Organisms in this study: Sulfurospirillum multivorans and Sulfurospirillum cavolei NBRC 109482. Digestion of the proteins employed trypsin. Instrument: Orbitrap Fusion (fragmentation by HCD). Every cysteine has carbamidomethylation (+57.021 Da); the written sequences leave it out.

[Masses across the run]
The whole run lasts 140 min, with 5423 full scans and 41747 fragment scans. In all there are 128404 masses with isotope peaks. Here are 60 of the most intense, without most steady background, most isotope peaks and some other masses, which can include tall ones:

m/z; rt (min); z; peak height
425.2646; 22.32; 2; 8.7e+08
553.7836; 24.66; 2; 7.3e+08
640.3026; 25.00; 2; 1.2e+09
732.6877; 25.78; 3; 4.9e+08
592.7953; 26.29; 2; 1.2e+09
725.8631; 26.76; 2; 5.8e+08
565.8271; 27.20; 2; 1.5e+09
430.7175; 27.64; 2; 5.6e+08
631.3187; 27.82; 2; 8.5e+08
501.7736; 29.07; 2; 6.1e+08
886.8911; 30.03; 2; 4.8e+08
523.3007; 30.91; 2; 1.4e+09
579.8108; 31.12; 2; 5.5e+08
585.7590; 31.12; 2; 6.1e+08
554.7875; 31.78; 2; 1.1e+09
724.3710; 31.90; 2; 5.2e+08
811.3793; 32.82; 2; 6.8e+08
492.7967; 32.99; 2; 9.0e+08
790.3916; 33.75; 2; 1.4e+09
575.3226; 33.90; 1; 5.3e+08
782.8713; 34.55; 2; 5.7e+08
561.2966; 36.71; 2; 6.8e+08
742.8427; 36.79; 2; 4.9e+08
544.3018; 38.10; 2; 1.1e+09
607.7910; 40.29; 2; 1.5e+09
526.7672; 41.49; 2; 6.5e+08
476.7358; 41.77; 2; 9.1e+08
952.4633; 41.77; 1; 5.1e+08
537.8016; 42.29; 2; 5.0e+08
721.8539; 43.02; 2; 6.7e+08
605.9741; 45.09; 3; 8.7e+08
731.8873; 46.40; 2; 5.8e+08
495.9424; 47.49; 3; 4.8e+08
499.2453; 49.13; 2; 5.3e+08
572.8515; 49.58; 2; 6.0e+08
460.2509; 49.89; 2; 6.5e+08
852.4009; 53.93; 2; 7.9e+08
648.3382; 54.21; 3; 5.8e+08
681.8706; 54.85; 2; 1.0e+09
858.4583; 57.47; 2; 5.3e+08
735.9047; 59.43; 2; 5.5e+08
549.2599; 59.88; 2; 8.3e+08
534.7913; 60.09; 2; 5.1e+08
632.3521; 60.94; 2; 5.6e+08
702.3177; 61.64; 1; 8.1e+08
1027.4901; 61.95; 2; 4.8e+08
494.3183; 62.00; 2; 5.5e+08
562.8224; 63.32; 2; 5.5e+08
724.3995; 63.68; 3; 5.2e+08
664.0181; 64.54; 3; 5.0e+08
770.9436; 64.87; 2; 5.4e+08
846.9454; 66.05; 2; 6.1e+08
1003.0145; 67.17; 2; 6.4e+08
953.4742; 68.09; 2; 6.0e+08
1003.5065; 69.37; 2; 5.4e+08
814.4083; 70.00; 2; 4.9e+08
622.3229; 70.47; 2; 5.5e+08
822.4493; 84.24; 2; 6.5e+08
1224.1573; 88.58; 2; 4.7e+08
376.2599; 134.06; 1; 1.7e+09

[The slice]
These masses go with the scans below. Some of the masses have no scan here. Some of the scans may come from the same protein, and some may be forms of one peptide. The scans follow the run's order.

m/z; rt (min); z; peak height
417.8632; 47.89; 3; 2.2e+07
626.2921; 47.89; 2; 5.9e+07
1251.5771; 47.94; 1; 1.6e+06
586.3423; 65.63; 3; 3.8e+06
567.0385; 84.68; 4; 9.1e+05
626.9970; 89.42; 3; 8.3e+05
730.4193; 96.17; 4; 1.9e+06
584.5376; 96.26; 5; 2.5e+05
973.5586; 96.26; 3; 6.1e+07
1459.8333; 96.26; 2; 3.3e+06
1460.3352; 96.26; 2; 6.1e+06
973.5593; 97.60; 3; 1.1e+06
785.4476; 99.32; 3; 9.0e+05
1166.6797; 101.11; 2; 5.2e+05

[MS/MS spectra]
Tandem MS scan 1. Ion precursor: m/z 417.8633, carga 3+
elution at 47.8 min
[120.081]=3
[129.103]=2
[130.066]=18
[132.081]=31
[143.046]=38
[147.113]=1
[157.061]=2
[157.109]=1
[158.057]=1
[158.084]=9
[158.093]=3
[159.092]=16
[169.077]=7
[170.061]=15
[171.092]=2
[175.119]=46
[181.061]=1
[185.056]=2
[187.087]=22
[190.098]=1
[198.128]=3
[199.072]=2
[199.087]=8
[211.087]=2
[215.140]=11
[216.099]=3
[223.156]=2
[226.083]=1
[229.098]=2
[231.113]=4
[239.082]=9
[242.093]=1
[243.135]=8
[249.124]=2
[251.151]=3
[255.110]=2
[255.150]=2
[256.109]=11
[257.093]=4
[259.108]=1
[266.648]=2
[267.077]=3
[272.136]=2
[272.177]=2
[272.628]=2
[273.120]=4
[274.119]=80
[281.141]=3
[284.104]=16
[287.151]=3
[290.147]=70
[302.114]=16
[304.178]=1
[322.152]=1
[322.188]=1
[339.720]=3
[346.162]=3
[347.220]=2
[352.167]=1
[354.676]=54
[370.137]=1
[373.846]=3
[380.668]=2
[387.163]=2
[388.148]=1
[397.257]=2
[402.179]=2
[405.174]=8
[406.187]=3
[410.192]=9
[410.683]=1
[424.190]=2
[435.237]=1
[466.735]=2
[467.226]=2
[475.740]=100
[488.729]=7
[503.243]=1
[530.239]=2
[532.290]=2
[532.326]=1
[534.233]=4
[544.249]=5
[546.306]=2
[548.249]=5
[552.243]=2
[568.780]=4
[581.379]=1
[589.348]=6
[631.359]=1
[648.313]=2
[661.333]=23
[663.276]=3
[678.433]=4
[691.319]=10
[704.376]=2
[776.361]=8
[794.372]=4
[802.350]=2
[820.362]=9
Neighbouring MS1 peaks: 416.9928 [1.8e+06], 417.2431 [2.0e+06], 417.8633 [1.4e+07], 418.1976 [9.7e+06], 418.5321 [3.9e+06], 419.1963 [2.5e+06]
Annotation: 175.119 is y1 +R, 290.147 is y2 +D, 405.174 is y3 +D, 281.141 is y4(2+) +R, 354.676 is y5(2+) +F, 475.740 is y7(2+) +IE, 568.780 is y8(2+) +W, 302.114 is b2 +DW, 157.109 is y1-H2O, 158.093 is y1-NH3, 272.136 is y2-H2O, 273.120 is y2-NH3, 387.163 is y3-H2O, 388.148 is y3-NH3, 272.628 is y4-NH3(2+), 346.162 is y5-NH3(2+), 820.362 is y6-NH3, 410.192 is y6-H2O(2+), 410.683 is y6-NH3(2+), 466.735 is y7-H2O(2+), 467.226 is y7-NH3(2+), 284.104 is b2-H2O, 274.119 is a2, 215.140 is int(IE-CO), 243.135 is int(IE), 304.178 is int(FR), 534.233 is int(FRDD), 546.306 is int(IEFR), 548.249 is int(EFRD), 120.081 is immonium F, 159.092 is immonium W
Proposed peptide: DWIEFRDDR (confidence 99%)

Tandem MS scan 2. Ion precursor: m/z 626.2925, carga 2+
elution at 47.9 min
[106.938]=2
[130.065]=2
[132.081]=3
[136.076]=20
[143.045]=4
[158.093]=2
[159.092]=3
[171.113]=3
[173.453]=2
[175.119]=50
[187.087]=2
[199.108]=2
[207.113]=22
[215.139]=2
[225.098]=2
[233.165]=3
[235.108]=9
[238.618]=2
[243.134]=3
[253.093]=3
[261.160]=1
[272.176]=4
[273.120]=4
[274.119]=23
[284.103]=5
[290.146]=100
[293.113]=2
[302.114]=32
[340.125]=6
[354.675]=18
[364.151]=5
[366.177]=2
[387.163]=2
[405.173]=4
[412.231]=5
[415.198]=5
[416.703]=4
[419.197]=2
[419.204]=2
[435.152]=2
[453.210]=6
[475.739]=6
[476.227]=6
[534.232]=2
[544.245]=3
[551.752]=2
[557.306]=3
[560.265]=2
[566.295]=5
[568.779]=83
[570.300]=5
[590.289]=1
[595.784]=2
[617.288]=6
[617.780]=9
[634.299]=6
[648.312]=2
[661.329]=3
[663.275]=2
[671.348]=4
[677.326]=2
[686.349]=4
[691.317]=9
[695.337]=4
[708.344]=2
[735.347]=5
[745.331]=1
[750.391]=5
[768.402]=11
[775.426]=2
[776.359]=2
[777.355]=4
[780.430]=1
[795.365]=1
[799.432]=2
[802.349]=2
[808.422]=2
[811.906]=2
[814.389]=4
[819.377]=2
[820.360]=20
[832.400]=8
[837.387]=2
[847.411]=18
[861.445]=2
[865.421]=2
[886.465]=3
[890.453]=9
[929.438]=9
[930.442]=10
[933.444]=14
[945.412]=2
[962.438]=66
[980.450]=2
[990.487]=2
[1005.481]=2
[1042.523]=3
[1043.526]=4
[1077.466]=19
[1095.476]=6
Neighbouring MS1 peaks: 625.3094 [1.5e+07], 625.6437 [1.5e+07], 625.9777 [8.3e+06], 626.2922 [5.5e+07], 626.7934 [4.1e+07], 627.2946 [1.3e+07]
The same neutral mass as scan 1, at another charge and at about the same time. Shared peaks include that scan's b2, y1, y2, y3, y5(2+), y7(2+) and y8(2+).
Annotation: 175.119 is y1 +R, 290.146 is y2 +D, 405.173 is y3 +D, 708.344 is y5 +FR, 354.675 is y5(2+), 837.387 is y6 +E, 419.197 is y6(2+), 475.739 is y7(2+) +I, 568.779 is y8(2+) +W, 302.114 is b2 +DW, 415.198 is b3 +I, 544.245 is b4 +E, 847.411 is b6 +FR, 962.438 is b7 +D, 1077.466 is b8 +D, 158.093 is y1-NH3, 273.120 is y2-NH3, 387.163 is y3-H2O, 819.377 is y6-H2O, 820.360 is y6-NH3, 933.444 is y7-NH3, 560.265 is y8-NH3(2+), 284.103 is b2-H2O, 945.412 is b7-NH3, 274.119 is a2, 617.288 is precursor-H2O(2+), 617.780 is precursor-NH3(2+), 215.139 is int(IE-CO), 243.134 is int(IE), 419.204 is int(FRD), 534.232 is int(FRDD), 159.092 is immonium W
Proposed peptide: DWIEFRDDR (confidence 98%)

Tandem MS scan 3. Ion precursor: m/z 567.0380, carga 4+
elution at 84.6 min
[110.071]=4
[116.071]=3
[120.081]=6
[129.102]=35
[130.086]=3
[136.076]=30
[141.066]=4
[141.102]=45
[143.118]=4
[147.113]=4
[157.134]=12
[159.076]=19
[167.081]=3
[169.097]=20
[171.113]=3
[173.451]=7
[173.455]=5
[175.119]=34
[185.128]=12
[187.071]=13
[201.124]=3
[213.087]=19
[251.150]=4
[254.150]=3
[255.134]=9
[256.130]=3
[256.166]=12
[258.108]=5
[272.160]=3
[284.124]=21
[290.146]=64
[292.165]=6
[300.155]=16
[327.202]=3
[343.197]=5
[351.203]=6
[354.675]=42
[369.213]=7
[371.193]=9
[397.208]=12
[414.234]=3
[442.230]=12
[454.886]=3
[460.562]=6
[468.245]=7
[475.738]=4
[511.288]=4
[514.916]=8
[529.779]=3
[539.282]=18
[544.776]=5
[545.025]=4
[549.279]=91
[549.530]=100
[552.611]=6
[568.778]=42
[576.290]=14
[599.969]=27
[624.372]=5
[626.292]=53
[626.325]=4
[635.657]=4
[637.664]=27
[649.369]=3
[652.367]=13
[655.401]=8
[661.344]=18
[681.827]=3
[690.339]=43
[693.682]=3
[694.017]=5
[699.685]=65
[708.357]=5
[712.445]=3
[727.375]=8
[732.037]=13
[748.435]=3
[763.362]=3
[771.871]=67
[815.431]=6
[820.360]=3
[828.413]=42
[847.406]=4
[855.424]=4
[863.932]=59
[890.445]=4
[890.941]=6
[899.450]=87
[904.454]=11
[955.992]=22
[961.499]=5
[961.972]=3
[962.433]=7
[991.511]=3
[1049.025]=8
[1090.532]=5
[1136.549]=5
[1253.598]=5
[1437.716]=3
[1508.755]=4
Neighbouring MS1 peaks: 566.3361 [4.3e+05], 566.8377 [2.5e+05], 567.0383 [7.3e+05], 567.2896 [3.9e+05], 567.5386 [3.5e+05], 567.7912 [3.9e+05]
Relative to scan 2, this peptide measures about 1013.55 Da heavier. Recurring here: scan 2's y1, y2, y5(2+), y7(2+) and y8(2+).
Annotation: 175.119 is y1 +R, 290.146 is y2 +D, 354.675 is y5(2+) +FRD, 475.738 is y7(2+) +IE, 1136.549 is y8 +W, 568.778 is y8(2+), 626.292 is y9(2+) +D, 690.339 is y10(2+) +K, 460.562 is y10(3+), 771.871 is y11(2+) +Y, 514.916 is y11(3+), 828.413 is y12(2+) +L, 552.611 is y12(3+), 863.932 is y13(2+) +A, 576.290 is y13(3+), 899.450 is y14(2+) +A, 599.969 is y14(3+), 955.992 is y15(2+) +I, 637.664 is y15(3+), 991.511 is y16(2+) +A, 661.344 is y16(3+), 1049.025 is y17(2+) +N(+0.98), 699.685 is y17(3+), 732.037 is y18(3+) +P, 549.279 is y18(4+), 169.097 is b2 +AP, 284.124 is b3 +N(+0.98), 468.245 is b5 +AI, 539.282 is b6 +A, 820.360 is y6-NH3, 681.827 is y10-NH3(2+), 763.362 is y11-NH3(2+), 855.424 is y13-NH3(2+), 890.445 is y14-H2O(2+), 890.941 is y14-NH3(2+), 141.102 is a2, 256.130 is a3, 511.288 is a6, 157.134 is int(AI-CO), 159.076 is int(N(+0.98)A-CO), 185.128 is int(AI), 187.071 is int(N(+0.98)A), 213.087 is int(PN(+0.98)), 256.166 is int(AIA), 292.165 is int(YK), 300.155 is int(N(+0.98)AI), 327.202 is int(AIAA), 371.193 is int(N(+0.98)AIA), 397.208 is int(PN(+0.98)AI), 120.081 is immonium F, 136.076 is immonium Y, 549.530 is y18(4+) iso1
Proposed peptide: APN(+0.98)AIAALYKDWIEFRDDR (confidence 99%)

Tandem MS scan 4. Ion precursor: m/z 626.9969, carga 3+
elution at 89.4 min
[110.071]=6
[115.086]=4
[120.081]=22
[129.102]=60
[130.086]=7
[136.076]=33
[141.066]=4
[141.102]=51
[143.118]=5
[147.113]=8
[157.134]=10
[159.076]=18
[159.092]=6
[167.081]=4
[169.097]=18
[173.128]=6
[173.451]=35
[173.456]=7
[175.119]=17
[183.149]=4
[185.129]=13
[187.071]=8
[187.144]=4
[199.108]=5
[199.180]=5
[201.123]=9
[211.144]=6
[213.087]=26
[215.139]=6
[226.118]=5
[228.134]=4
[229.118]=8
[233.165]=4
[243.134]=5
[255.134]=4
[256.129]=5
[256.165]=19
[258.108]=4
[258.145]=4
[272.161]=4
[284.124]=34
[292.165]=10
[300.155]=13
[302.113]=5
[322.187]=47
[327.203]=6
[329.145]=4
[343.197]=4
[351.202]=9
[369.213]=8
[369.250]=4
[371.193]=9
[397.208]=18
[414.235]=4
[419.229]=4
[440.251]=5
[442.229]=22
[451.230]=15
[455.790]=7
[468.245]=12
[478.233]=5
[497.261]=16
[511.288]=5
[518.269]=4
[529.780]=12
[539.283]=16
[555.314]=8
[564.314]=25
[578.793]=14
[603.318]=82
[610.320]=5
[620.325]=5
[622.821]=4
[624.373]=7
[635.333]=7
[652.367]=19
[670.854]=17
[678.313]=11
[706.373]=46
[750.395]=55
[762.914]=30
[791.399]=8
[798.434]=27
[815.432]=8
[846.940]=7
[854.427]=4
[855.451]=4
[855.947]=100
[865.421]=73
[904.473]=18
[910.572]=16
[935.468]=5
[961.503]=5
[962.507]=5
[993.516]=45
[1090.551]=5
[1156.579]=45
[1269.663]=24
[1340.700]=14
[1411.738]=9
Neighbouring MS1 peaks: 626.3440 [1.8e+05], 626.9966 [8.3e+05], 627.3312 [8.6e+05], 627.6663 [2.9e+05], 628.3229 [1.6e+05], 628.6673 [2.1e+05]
Annotation: 175.119 is y1 +R, 322.187 is y2 +F, 451.230 is y3 +E, 226.118 is y3(2+), 564.314 is y4 +L, 750.395 is y5 +W, 865.421 is y6 +D, 993.516 is y7 +K, 497.261 is y7(2+), 1156.579 is y8 +Y, 578.793 is y8(2+), 1269.663 is y9 +L, 635.333 is y9(2+), 1340.700 is y10 +A, 670.854 is y10(2+), 1411.738 is y11 +A, 706.373 is y11(2+), 762.914 is y12(2+) +I, 798.434 is y13(2+) +A, 855.947 is y14(2+) +N(+0.98), 904.473 is y15(2+) +P, 603.318 is y15(3+), 169.097 is b2 +AP, 284.124 is b3 +N(+0.98), 468.245 is b5 +AI, 539.283 is b6 +A, 610.320 is b7 +A, 846.940 is y14-H2O(2+), 141.102 is a2, 256.129 is a3, 440.251 is a5, 511.288 is a6, 157.134 is int(AI-CO), 159.076 is int(N(+0.98)A-CO), 185.129 is int(AI), 187.071 is int(N(+0.98)A), 213.087 is int(PN(+0.98)), 215.139 is int(LE-CO), 243.134 is int(LE), 256.165 is int(AIA), 292.165 is int(YK), 300.155 is int(N(+0.98)AI), 302.113 is int(DW), 327.203 is int(AIAA), 369.250 is int(IAAL), 371.193 is int(N(+0.98)AIA), 397.208 is int(PN(+0.98)AI), 419.229 is int(AALY), 120.081 is immonium F, 136.076 is immonium Y, 159.092 is immonium W
Proposed peptide: APN(+0.98)AIAALYKDWLEFR (confidence 50%) or APN(+0.98)AIAALYKDWIEFR (confidence 50%)
The sequence fits with Ile and with Leu.

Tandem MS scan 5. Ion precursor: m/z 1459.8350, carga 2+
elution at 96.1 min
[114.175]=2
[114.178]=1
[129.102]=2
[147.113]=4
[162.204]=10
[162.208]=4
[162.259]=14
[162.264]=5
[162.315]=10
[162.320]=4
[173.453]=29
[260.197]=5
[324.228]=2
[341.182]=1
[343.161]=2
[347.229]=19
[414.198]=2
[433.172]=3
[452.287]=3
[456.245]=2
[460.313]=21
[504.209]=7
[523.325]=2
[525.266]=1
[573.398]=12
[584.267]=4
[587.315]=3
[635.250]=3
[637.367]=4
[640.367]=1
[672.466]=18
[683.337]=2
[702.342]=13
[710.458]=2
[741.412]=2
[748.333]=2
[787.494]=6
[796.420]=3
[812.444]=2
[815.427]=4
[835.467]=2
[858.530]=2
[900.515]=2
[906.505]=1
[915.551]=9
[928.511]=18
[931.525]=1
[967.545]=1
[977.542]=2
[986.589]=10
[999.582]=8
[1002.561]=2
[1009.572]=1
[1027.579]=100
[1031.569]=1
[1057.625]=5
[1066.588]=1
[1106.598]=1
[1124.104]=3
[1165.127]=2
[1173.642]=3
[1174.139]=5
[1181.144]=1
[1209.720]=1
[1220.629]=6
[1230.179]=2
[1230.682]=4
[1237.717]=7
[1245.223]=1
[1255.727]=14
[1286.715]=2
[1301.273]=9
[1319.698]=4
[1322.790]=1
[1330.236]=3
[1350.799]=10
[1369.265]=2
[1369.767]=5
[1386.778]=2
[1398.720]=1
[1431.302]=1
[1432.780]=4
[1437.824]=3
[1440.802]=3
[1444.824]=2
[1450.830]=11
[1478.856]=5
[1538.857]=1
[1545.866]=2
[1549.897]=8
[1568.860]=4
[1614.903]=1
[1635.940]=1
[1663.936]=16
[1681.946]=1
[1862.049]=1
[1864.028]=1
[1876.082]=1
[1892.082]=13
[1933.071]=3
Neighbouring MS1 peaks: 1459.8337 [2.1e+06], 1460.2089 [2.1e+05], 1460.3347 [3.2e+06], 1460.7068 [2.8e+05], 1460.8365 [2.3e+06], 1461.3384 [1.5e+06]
Annotation: 147.113 is y1 +K, 260.197 is y2 +L, 347.229 is y3 +S, 460.313 is y4 +L, 573.398 is y5 +I, 672.466 is y6 +V, 787.494 is y7 +D, 858.530 is y8 +A, 915.551 is y9 +G, 986.589 is y10 +A, 1057.625 is y11 +A, 1255.727 is y13 +PT, 1369.767 is y14 +N, 1440.802 is y15 +A, 1568.860 is y16 +Q, 1681.946 is y17 +L, 1892.082 is y19 +PL, 1301.273 is y25(2+), 587.315 is b5, 702.342 is b6 +D, 815.427 is b7 +L, 928.511 is b8 +L, 1027.579 is b9 +V, 1237.717 is b11 +PL, 1350.799 is b12 +L, 1478.856 is b13 +Q, 1549.897 is b14 +A, 1663.936 is b15 +N, 1862.049 is b17 +PT, 931.525 is b17(2+), 1933.071 is b18 +A, 1002.561 is b19(2+) +A, 1066.588 is b21(2+) +GA, 1124.104 is b22(2+) +D, 1173.642 is b23(2+) +V, 1230.179 is b24(2+) +I, 1286.715 is b25(2+) +L, 1330.236 is b26(2+) +S, 1386.778 is b27(2+) +L, 129.102 is y1-H2O, 1009.572 is b9-H2O, 1165.127 is b23-NH3(2+), 900.515 is a8, 999.582 is a9, 1209.720 is a11, 1635.940 is a15, 1450.830 is precursor-H2O(2+), 324.228 is int(PLL), 341.182 is int(PTAA), 343.161 is int(GADV), 452.287 is int(PLLQ), 523.325 is int(PLLQA), 637.367 is int(PLLQAN), 1174.139 is b23(2+) iso1, 1230.682 is b24(2+) iso1
Proposed peptide: STEIRDLLVPLLQANPTAAGADVILSLK (confidence 99%)

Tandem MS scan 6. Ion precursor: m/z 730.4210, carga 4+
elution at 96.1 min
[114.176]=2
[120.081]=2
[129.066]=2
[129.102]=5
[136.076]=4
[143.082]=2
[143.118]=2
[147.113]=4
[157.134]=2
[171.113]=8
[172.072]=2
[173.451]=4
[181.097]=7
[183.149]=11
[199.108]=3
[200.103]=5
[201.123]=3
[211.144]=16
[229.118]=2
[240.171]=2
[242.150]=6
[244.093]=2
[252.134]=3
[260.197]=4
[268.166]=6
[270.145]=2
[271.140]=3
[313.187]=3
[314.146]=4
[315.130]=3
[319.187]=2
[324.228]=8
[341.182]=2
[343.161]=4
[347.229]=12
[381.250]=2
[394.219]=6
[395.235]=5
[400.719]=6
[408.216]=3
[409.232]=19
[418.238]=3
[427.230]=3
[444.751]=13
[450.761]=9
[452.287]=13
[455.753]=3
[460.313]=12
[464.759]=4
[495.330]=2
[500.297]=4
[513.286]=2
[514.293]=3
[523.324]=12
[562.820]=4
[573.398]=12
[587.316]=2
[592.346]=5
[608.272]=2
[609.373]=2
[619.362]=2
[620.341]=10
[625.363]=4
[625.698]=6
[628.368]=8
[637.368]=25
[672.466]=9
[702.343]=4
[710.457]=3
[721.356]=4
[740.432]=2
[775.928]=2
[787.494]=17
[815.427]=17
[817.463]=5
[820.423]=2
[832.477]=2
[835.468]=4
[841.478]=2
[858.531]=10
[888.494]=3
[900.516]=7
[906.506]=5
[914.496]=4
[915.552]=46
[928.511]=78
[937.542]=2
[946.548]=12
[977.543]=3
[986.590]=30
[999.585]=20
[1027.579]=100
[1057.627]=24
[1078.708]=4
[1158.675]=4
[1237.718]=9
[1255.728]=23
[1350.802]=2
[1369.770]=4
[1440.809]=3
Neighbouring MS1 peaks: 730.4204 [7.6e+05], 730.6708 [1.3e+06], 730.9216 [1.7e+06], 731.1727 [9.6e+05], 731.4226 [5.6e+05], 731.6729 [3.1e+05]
The same neutral mass as scan 5, at another charge and at about the same time. Recurring here: that scan's y7, y8, y9, y10, y11, y13, y14 and y15.
Annotation: 147.113 is y1 +K, 260.197 is y2 +L, 347.229 is y3 +S, 460.313 is y4 +L, 573.398 is y5 +I, 672.466 is y6 +V, 787.494 is y7 +D, 858.531 is y8 +A, 915.552 is y9 +G, 986.590 is y10 +A, 1057.627 is y11 +A, 1158.675 is y12 +T, 1255.728 is y13 +P, 628.368 is y13(2+), 1369.770 is y14 +N, 1440.809 is y15 +A, 841.478 is y17(2+) +LQ, 946.548 is y19(2+) +PL, 587.316 is b5, 702.343 is b6 +D, 815.427 is b7 +L, 408.216 is b7(2+), 928.511 is b8 +L, 464.759 is b8(2+), 1027.579 is b9 +V, 514.293 is b9(2+), 562.820 is b10(2+) +P, 1237.718 is b11 +L, 619.362 is b11(2+), 1350.802 is b12 +L, 832.477 is b15(2+) +QAN, 129.102 is y1-H2O, 775.928 is y16-H2O(2+), 937.542 is y19-H2O(2+), 343.161 is b6-NH3(2+), 455.753 is b8-H2O(2+), 900.516 is a8, 999.585 is a9, 129.066 is int(AG), 143.082 is int(AA), 171.113 is int(PT-CO), 181.097 is int(PT-H2O), 183.149 is int(PL-CO), 199.108 is int(PT), 200.103 is int(QA), 201.123 is int(LS), 211.144 is int(PL), 229.118 is int(DL), 242.150 is int(LQ), 244.093 is int(GAD), 252.134 is int(PTA-H2O), 270.145 is int(PTA), 271.140 is int(AAGA), 313.187 is int(LQA), 314.146 is int(QAN), 315.130 is int(AGAD), 324.228 is int(PLL), 341.182 is int(PTAA), 427.230 is int(LQAN), 452.287 is int(PLLQ), 523.324 is int(PLLQA), 637.368 is int(PLLQAN)
Proposed peptide: STEIRDLLVPLLQANPTAAGADVILSLK (confidence 99%)

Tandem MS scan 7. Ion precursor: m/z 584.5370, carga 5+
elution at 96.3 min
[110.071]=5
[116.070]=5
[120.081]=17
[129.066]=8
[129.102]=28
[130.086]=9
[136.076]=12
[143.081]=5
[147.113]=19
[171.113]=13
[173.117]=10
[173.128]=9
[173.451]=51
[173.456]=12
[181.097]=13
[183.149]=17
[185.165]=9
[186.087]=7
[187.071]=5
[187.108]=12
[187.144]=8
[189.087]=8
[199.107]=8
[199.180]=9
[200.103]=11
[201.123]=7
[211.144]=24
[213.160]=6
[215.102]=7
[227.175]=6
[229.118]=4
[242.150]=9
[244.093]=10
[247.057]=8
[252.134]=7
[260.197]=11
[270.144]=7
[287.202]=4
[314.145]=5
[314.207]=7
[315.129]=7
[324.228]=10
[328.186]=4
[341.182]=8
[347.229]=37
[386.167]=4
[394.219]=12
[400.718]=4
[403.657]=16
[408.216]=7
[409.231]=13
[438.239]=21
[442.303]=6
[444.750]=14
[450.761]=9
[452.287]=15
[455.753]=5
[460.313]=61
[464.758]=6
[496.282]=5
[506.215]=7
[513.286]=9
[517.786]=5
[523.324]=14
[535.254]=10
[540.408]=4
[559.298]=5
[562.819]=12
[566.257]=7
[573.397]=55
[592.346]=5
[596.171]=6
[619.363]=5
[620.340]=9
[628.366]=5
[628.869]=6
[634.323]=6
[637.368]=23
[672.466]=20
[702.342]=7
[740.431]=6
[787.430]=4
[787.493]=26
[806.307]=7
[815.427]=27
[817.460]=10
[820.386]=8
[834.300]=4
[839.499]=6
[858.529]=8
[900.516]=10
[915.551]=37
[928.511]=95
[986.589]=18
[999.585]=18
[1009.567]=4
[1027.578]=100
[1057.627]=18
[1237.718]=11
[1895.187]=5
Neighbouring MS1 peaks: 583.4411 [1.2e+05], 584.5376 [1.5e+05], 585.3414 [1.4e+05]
Same neutral mass as scan 6, at another charge and at about the same time. Recurring here: that scan's y5, y6, y7, y8, y9, y10, y11 and y13(2+).
Annotation: 147.113 is y1 +K, 260.197 is y2 +L, 347.229 is y3 +S, 460.313 is y4 +L, 573.397 is y5 +I, 287.202 is y5(2+), 672.466 is y6 +V, 787.493 is y7 +D, 858.529 is y8 +A, 915.551 is y9 +G, 986.589 is y10 +A, 1057.627 is y11 +A, 628.366 is y13(2+) +PT, 189.087 is b2 +ST, 702.342 is b6, 815.427 is b7 +L, 408.216 is b7(2+), 928.511 is b8 +L, 464.758 is b8(2+), 1027.578 is b9 +V, 562.819 is b10(2+) +P, 1237.718 is b11 +L, 619.363 is b11(2+), 129.102 is y1-H2O, 130.086 is y1-NH3, 442.303 is y4-H2O, 455.753 is b8-H2O(2+), 1009.567 is b9-H2O, 787.430 is a7, 900.516 is a8, 999.585 is a9, 129.066 is int(AG), 143.081 is int(AA), 171.113 is int(PT-CO), 173.128 is int(LS-CO), 181.097 is int(PT-H2O), 183.149 is int(PL-CO), 185.165 is int(LV-CO), 186.087 is int(AN), 187.071 is int(AD), 187.108 is int(DV-CO), 199.107 is int(PT), 199.180 is int(LL-CO), 200.103 is int(QA), 201.123 is int(LS), 211.144 is int(PL), 213.160 is int(LV), 215.102 is int(DV), 227.175 is int(LL), 229.118 is int(DL), 242.150 is int(LQ), 244.093 is int(GAD), 252.134 is int(PTA-H2O), 270.144 is int(PTA), 314.145 is int(QAN), 314.207 is int(ILS), 315.129 is int(AGAD), 324.228 is int(PLL), 328.186 is int(DVI), 341.182 is int(PTAA), 452.287 is int(PLLQ), 523.324 is int(PLLQA), 637.368 is int(PLLQAN), 628.869 is y13(2+) iso1
Proposed peptide: STEIRDLLVPLLQANPTAAGADVILSLK (confidence 99%)

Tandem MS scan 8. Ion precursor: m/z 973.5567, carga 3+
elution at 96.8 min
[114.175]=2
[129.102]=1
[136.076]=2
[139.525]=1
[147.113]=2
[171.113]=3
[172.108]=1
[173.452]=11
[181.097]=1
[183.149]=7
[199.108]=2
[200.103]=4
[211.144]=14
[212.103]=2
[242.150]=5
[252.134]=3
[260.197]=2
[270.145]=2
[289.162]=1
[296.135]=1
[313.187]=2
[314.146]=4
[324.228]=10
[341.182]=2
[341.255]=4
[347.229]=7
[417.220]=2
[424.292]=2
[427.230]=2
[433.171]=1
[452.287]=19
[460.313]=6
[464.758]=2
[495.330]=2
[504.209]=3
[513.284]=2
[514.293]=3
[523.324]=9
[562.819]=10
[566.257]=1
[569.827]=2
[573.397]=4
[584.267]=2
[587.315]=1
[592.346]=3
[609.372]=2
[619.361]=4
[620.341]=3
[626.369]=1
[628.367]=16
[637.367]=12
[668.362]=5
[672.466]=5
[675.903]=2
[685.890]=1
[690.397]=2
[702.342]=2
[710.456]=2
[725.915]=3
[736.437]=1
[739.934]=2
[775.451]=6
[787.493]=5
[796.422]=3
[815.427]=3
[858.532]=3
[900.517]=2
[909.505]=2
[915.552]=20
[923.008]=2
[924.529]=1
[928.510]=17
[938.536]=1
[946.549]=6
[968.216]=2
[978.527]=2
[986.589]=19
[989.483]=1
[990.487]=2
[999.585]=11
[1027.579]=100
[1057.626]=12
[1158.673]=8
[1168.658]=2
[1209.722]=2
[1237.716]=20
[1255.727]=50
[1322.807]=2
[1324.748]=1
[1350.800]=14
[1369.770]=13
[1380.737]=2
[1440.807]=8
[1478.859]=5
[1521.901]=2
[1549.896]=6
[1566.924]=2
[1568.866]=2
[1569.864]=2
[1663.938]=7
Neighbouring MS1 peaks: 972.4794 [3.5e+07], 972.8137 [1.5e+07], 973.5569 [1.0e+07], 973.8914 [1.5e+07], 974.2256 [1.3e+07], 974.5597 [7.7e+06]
Same neutral mass as scan 7, at another charge and at about the same time. The peaks in common include that scan's y5, y6, y7, y8, y9, y10, y11 and y13(2+).
Annotation: 147.113 is y1 +K, 260.197 is y2 +L, 347.229 is y3 +S, 460.313 is y4 +L, 573.397 is y5 +I, 672.466 is y6 +V, 787.493 is y7 +D, 858.532 is y8 +A, 915.552 is y9 +G, 986.589 is y10 +A, 1057.626 is y11 +A, 1158.673 is y12 +T, 1255.727 is y13 +P, 628.367 is y13(2+), 1369.770 is y14 +N, 1440.807 is y15 +A, 1568.866 is y16 +Q, 946.549 is y19(2+) +PLL, 587.315 is b5, 702.342 is b6 +D, 815.427 is b7 +L, 928.510 is b8 +L, 464.758 is b8(2+), 1027.579 is b9 +V, 514.293 is b9(2+), 562.819 is b10(2+) +P, 1237.716 is b11 +L, 619.361 is b11(2+), 1350.800 is b12 +L, 675.903 is b12(2+), 1478.859 is b13 +Q, 739.934 is b13(2+), 1549.896 is b14 +A, 775.451 is b14(2+), 1663.938 is b15 +N, 129.102 is y1-H2O, 923.008 is b17-NH3(2+), 900.517 is a8, 999.585 is a9, 1209.722 is a11, 1322.807 is a12, 1521.901 is a14, 171.113 is int(PT-CO), 172.108 is int(QA-CO), 181.097 is int(PT-H2O), 183.149 is int(PL-CO), 199.108 is int(PT), 200.103 is int(QA), 211.144 is int(PL), 212.103 is int(NP), 242.150 is int(LQ), 252.134 is int(PTA-H2O), 270.145 is int(PTA), 313.187 is int(LQA), 314.146 is int(QAN), 324.228 is int(PLL), 341.182 is int(PTAA), 427.230 is int(LQAN), 452.287 is int(PLLQ), 523.324 is int(PLLQA), 637.367 is int(PLLQAN), 1569.864 is y16 iso1
Proposed peptide: STEIRDLLVPLLQANPTAAGADVILSLK (confidence 99%)

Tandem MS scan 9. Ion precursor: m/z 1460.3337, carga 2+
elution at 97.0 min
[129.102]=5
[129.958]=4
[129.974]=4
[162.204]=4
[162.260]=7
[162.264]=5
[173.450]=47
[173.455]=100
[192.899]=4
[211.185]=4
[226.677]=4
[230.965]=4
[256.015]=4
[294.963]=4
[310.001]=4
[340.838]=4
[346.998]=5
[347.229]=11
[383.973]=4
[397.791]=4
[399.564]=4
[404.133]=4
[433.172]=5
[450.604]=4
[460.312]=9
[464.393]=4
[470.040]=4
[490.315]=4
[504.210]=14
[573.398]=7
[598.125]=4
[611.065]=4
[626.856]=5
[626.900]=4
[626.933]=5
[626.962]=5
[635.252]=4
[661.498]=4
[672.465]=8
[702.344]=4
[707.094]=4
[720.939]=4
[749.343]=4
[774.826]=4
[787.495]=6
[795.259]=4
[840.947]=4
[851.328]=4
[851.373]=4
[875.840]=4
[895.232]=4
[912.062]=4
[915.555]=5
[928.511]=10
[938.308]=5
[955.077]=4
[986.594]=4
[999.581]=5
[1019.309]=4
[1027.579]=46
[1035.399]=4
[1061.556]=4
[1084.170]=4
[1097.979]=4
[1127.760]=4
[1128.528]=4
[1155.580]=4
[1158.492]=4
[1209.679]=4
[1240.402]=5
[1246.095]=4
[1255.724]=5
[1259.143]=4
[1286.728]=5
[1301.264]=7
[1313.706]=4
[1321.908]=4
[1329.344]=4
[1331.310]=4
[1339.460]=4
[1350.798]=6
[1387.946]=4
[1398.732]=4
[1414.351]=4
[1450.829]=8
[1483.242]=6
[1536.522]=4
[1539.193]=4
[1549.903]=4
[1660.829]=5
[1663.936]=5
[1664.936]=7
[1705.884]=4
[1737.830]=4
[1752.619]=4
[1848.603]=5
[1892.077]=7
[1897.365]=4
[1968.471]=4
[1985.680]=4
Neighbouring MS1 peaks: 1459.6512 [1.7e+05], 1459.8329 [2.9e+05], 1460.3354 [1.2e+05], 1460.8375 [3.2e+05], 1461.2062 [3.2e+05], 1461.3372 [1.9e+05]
Annotation: 347.229 is y3 +SLK, 460.312 is y4 +L, 573.398 is y5 +I, 672.465 is y6 +V, 787.495 is y7 +D, 915.555 is y9 +GA, 986.594 is y10 +A, 1255.724 is y13 +PTA, 1892.077 is y19, 1301.264 is y25(2+), 702.344 is b6, 928.511 is b8 +LL, 1027.579 is b9 +V, 1350.798 is b12 +PLL, 1549.903 is b14 +QA, 1663.936 is b15 +N, 1286.728 is b25(2+), 129.102 is y1-H2O, 1664.936 is y17-NH3, 999.581 is a9, 1450.829 is precursor-H2O(2+)
Proposed peptide: STEIRDLLVPLLQANPTAAGADVILSLK at M+1 (confidence 99%)

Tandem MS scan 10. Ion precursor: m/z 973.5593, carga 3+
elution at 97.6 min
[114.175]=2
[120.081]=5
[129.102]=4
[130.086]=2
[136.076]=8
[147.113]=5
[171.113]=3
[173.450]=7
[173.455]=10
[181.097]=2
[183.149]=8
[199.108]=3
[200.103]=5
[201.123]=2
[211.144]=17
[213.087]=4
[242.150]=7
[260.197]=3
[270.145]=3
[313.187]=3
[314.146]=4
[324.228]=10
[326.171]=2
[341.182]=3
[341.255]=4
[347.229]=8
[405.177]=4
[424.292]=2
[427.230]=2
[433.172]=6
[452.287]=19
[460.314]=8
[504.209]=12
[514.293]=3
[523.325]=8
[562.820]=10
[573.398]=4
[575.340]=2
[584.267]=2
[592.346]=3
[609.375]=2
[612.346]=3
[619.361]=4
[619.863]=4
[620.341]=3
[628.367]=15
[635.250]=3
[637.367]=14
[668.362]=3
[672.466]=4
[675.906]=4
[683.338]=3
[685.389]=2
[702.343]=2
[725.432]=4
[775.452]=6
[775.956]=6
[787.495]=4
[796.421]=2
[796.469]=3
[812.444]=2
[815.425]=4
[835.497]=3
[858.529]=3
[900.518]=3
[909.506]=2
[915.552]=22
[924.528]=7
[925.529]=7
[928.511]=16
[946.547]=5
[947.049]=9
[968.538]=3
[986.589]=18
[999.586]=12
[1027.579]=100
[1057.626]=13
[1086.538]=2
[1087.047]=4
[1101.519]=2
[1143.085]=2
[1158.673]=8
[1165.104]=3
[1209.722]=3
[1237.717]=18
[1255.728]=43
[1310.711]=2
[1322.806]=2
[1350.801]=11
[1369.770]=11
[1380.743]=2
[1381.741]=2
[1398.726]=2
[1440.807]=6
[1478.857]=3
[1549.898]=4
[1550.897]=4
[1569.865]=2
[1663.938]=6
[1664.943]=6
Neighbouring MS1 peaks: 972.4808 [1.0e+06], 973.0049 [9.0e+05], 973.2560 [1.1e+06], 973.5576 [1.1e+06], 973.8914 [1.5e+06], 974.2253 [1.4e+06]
Same neutral mass as scan 5, at another charge. Shared peaks include scan 5's y7, y8, y9, y10, y11, y13, y14 and y15.
Annotation: 147.113 is y1 +K, 260.197 is y2 +L, 347.229 is y3 +S, 460.314 is y4 +L, 573.398 is y5 +I, 672.466 is y6 +V, 787.495 is y7 +D, 858.529 is y8 +A, 915.552 is y9 +G, 986.589 is y10 +A, 1057.626 is y11 +A, 1158.673 is y12 +T, 1255.728 is y13 +P, 628.367 is y13(2+), 1369.770 is y14 +N, 685.389 is y14(2+), 1440.807 is y15 +A, 946.547 is y19(2+), 702.343 is b6, 815.425 is b7 +L, 928.511 is b8 +L, 1027.579 is b9 +V, 514.293 is b9(2+), 562.820 is b10(2+) +P, 1237.717 is b11 +L, 619.361 is b11(2+), 1350.801 is b12 +L, 675.906 is b12(2+), 1478.857 is b13 +Q, 1549.898 is b14 +A, 775.452 is b14(2+), 1663.938 is b15 +N, 129.102 is y1-H2O, 130.086 is y1-NH3, 900.518 is a8, 999.586 is a9, 1209.722 is a11, 1322.806 is a12, 171.113 is int(PT-CO), 181.097 is int(PT-H2O), 183.149 is int(PL-CO), 199.108 is int(PT), 200.103 is int(QA), 201.123 is int(LS), 211.144 is int(PL), 242.150 is int(LQ), 270.145 is int(PTA), 313.187 is int(LQA), 314.146 is int(QAN), 324.228 is int(PLL), 341.182 is int(PTAA), 427.230 is int(LQAN), 452.287 is int(PLLQ), 523.325 is int(PLLQA), 637.367 is int(PLLQAN), 619.863 is b11(2+) iso1, 775.956 is b14(2+) iso1, 947.049 is y19(2+) iso1, 1550.897 is b14 iso1, 1664.943 is b15 iso1
Proposed peptide: STEIRDLLVPLLQANPTAAGADVILSLK (confidence 99%)

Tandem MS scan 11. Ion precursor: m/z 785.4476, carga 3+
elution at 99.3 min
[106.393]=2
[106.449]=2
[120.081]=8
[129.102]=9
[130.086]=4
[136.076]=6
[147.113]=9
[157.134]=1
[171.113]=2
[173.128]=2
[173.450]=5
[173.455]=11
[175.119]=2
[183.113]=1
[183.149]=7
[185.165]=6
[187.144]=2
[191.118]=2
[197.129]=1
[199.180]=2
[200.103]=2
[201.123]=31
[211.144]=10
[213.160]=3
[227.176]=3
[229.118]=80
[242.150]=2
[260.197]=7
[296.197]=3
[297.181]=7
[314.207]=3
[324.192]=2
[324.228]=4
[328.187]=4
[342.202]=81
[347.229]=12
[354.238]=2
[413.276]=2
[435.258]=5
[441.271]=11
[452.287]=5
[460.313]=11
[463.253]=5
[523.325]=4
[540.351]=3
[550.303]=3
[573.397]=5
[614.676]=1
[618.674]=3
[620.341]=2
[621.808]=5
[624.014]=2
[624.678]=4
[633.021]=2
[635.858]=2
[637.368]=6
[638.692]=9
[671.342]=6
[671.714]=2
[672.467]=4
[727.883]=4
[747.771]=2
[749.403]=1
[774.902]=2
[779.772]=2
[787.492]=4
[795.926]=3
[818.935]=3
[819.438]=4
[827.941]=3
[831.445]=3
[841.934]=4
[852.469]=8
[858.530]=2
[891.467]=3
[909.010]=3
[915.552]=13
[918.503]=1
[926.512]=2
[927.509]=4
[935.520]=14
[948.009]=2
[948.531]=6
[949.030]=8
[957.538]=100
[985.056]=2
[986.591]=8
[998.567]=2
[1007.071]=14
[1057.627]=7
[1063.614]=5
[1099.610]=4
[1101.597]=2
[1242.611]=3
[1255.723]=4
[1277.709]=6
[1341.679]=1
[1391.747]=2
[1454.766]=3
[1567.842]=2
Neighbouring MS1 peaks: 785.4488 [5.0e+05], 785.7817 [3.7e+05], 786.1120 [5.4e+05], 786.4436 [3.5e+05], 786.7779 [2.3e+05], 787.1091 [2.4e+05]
Annotation: none
Proposed peptide: unknown

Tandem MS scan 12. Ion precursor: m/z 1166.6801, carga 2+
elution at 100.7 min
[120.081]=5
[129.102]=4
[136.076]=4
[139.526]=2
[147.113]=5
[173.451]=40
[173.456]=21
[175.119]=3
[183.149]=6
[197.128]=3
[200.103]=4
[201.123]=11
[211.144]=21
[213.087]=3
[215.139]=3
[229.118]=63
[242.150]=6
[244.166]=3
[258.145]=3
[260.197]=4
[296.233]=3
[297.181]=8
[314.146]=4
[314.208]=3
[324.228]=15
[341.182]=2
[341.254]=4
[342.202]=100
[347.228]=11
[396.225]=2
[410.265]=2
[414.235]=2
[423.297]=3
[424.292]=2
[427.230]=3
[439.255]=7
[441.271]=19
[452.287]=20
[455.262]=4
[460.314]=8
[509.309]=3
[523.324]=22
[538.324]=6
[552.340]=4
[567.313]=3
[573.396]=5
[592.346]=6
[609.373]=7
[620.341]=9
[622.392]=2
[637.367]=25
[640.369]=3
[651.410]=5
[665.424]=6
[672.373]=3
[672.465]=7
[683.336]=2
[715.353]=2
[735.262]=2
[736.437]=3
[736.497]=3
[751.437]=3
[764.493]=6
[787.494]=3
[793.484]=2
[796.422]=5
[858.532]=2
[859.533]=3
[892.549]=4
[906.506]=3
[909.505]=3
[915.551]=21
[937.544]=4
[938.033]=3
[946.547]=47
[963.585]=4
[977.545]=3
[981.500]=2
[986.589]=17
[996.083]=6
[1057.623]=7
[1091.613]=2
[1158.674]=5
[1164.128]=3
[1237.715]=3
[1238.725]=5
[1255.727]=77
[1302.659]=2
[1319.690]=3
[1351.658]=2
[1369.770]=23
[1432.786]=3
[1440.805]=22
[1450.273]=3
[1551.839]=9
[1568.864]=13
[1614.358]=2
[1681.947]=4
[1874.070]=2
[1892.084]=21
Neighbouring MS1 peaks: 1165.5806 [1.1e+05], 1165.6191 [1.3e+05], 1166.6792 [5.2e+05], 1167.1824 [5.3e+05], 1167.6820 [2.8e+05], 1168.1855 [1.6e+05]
Compared with scan 8, this peptide measures about 586.30 Da lighter. Recurring here: scan 8's y10, y11, y12, y13, y14, y15, y16 and y19(2+). Shifted by that mass: scan 8's b7 to 229.118 (b2 here), b8 to 342.202 (b3 here), b9 to 441.271 (b4 here), b11 to 651.410 (b6 here), b12 to 764.493 (b7 here).
Annotation: 147.113 is y1 +K, 260.197 is y2 +L, 347.228 is y3 +S, 460.314 is y4 +L, 573.396 is y5 +I, 672.465 is y6 +V, 787.494 is y7 +D, 858.532 is y8 +A, 915.551 is y9 +G, 986.589 is y10 +A, 1057.623 is y11 +A, 1158.674 is y12 +T, 1255.727 is y13 +P, 1369.770 is y14 +N, 1440.805 is y15 +A, 1568.864 is y16 +Q, 1681.947 is y17 +L, 1892.084 is y19 +PL, 946.547 is y19(2+), 996.083 is y20(2+) +V, 229.118 is b2 +DL, 342.202 is b3 +L, 441.271 is b4 +V, 538.324 is b5 +P, 651.410 is b6 +L, 764.493 is b7 +L, 892.549 is b8 +Q, 963.585 is b9 +A, 129.102 is y1-H2O, 1237.715 is y13-H2O, 1551.839 is y16-NH3, 1874.070 is y19-H2O, 937.544 is y19-H2O(2+), 938.033 is y19-NH3(2+), 201.123 is a2, 314.208 is a3, 736.497 is a7, 183.149 is int(PL-CO), 197.128 is int(VP), 200.103 is int(QA), 211.144 is int(PL), 242.150 is int(LQ), 314.146 is int(QAN), 324.228 is int(PLL), 341.182 is int(PTAA), 423.297 is int(LLVP), 427.230 is int(LQAN), 452.287 is int(PLLQ), 523.324 is int(PLLQA), 637.367 is int(PLLQAN)
Proposed peptide: DLLVPLLQANPTAAGADVILSLK (confidence 99%)

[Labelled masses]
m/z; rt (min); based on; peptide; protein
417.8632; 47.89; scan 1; DWIEFRDDR; por
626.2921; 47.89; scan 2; DWIEFRDDR; por
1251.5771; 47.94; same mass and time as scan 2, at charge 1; DWIEFRDDR; por
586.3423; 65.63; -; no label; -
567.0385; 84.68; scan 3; APN(+0.98)AIAALYKDWIEFRDDR; por
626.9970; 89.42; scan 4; APN(+0.98)AIAALYKDWLEFR (I or L uncertain); por
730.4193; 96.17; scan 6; STEIRDLLVPLLQANPTAAGADVILSLK; por
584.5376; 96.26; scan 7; STEIRDLLVPLLQANPTAAGADVILSLK; por
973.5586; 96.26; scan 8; STEIRDLLVPLLQANPTAAGADVILSLK; por
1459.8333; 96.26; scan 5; STEIRDLLVPLLQANPTAAGADVILSLK; por
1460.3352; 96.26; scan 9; STEIRDLLVPLLQANPTAAGADVILSLK at M+1; por
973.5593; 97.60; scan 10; STEIRDLLVPLLQANPTAAGADVILSLK; por
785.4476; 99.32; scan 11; no label; -
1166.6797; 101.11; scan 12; DLLVPLLQANPTAAGADVILSLK; por

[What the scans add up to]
- Scans 1, 2, 3, 4, 5, 6, 7, 8, 9, 10 and 12: 5 peptides of Pyruvate-ferredoxin/flavodoxin oxidoreductase (por, A0AA86AQI5). These scans cover residues 909-927 and 930-957 of its 1187 residues.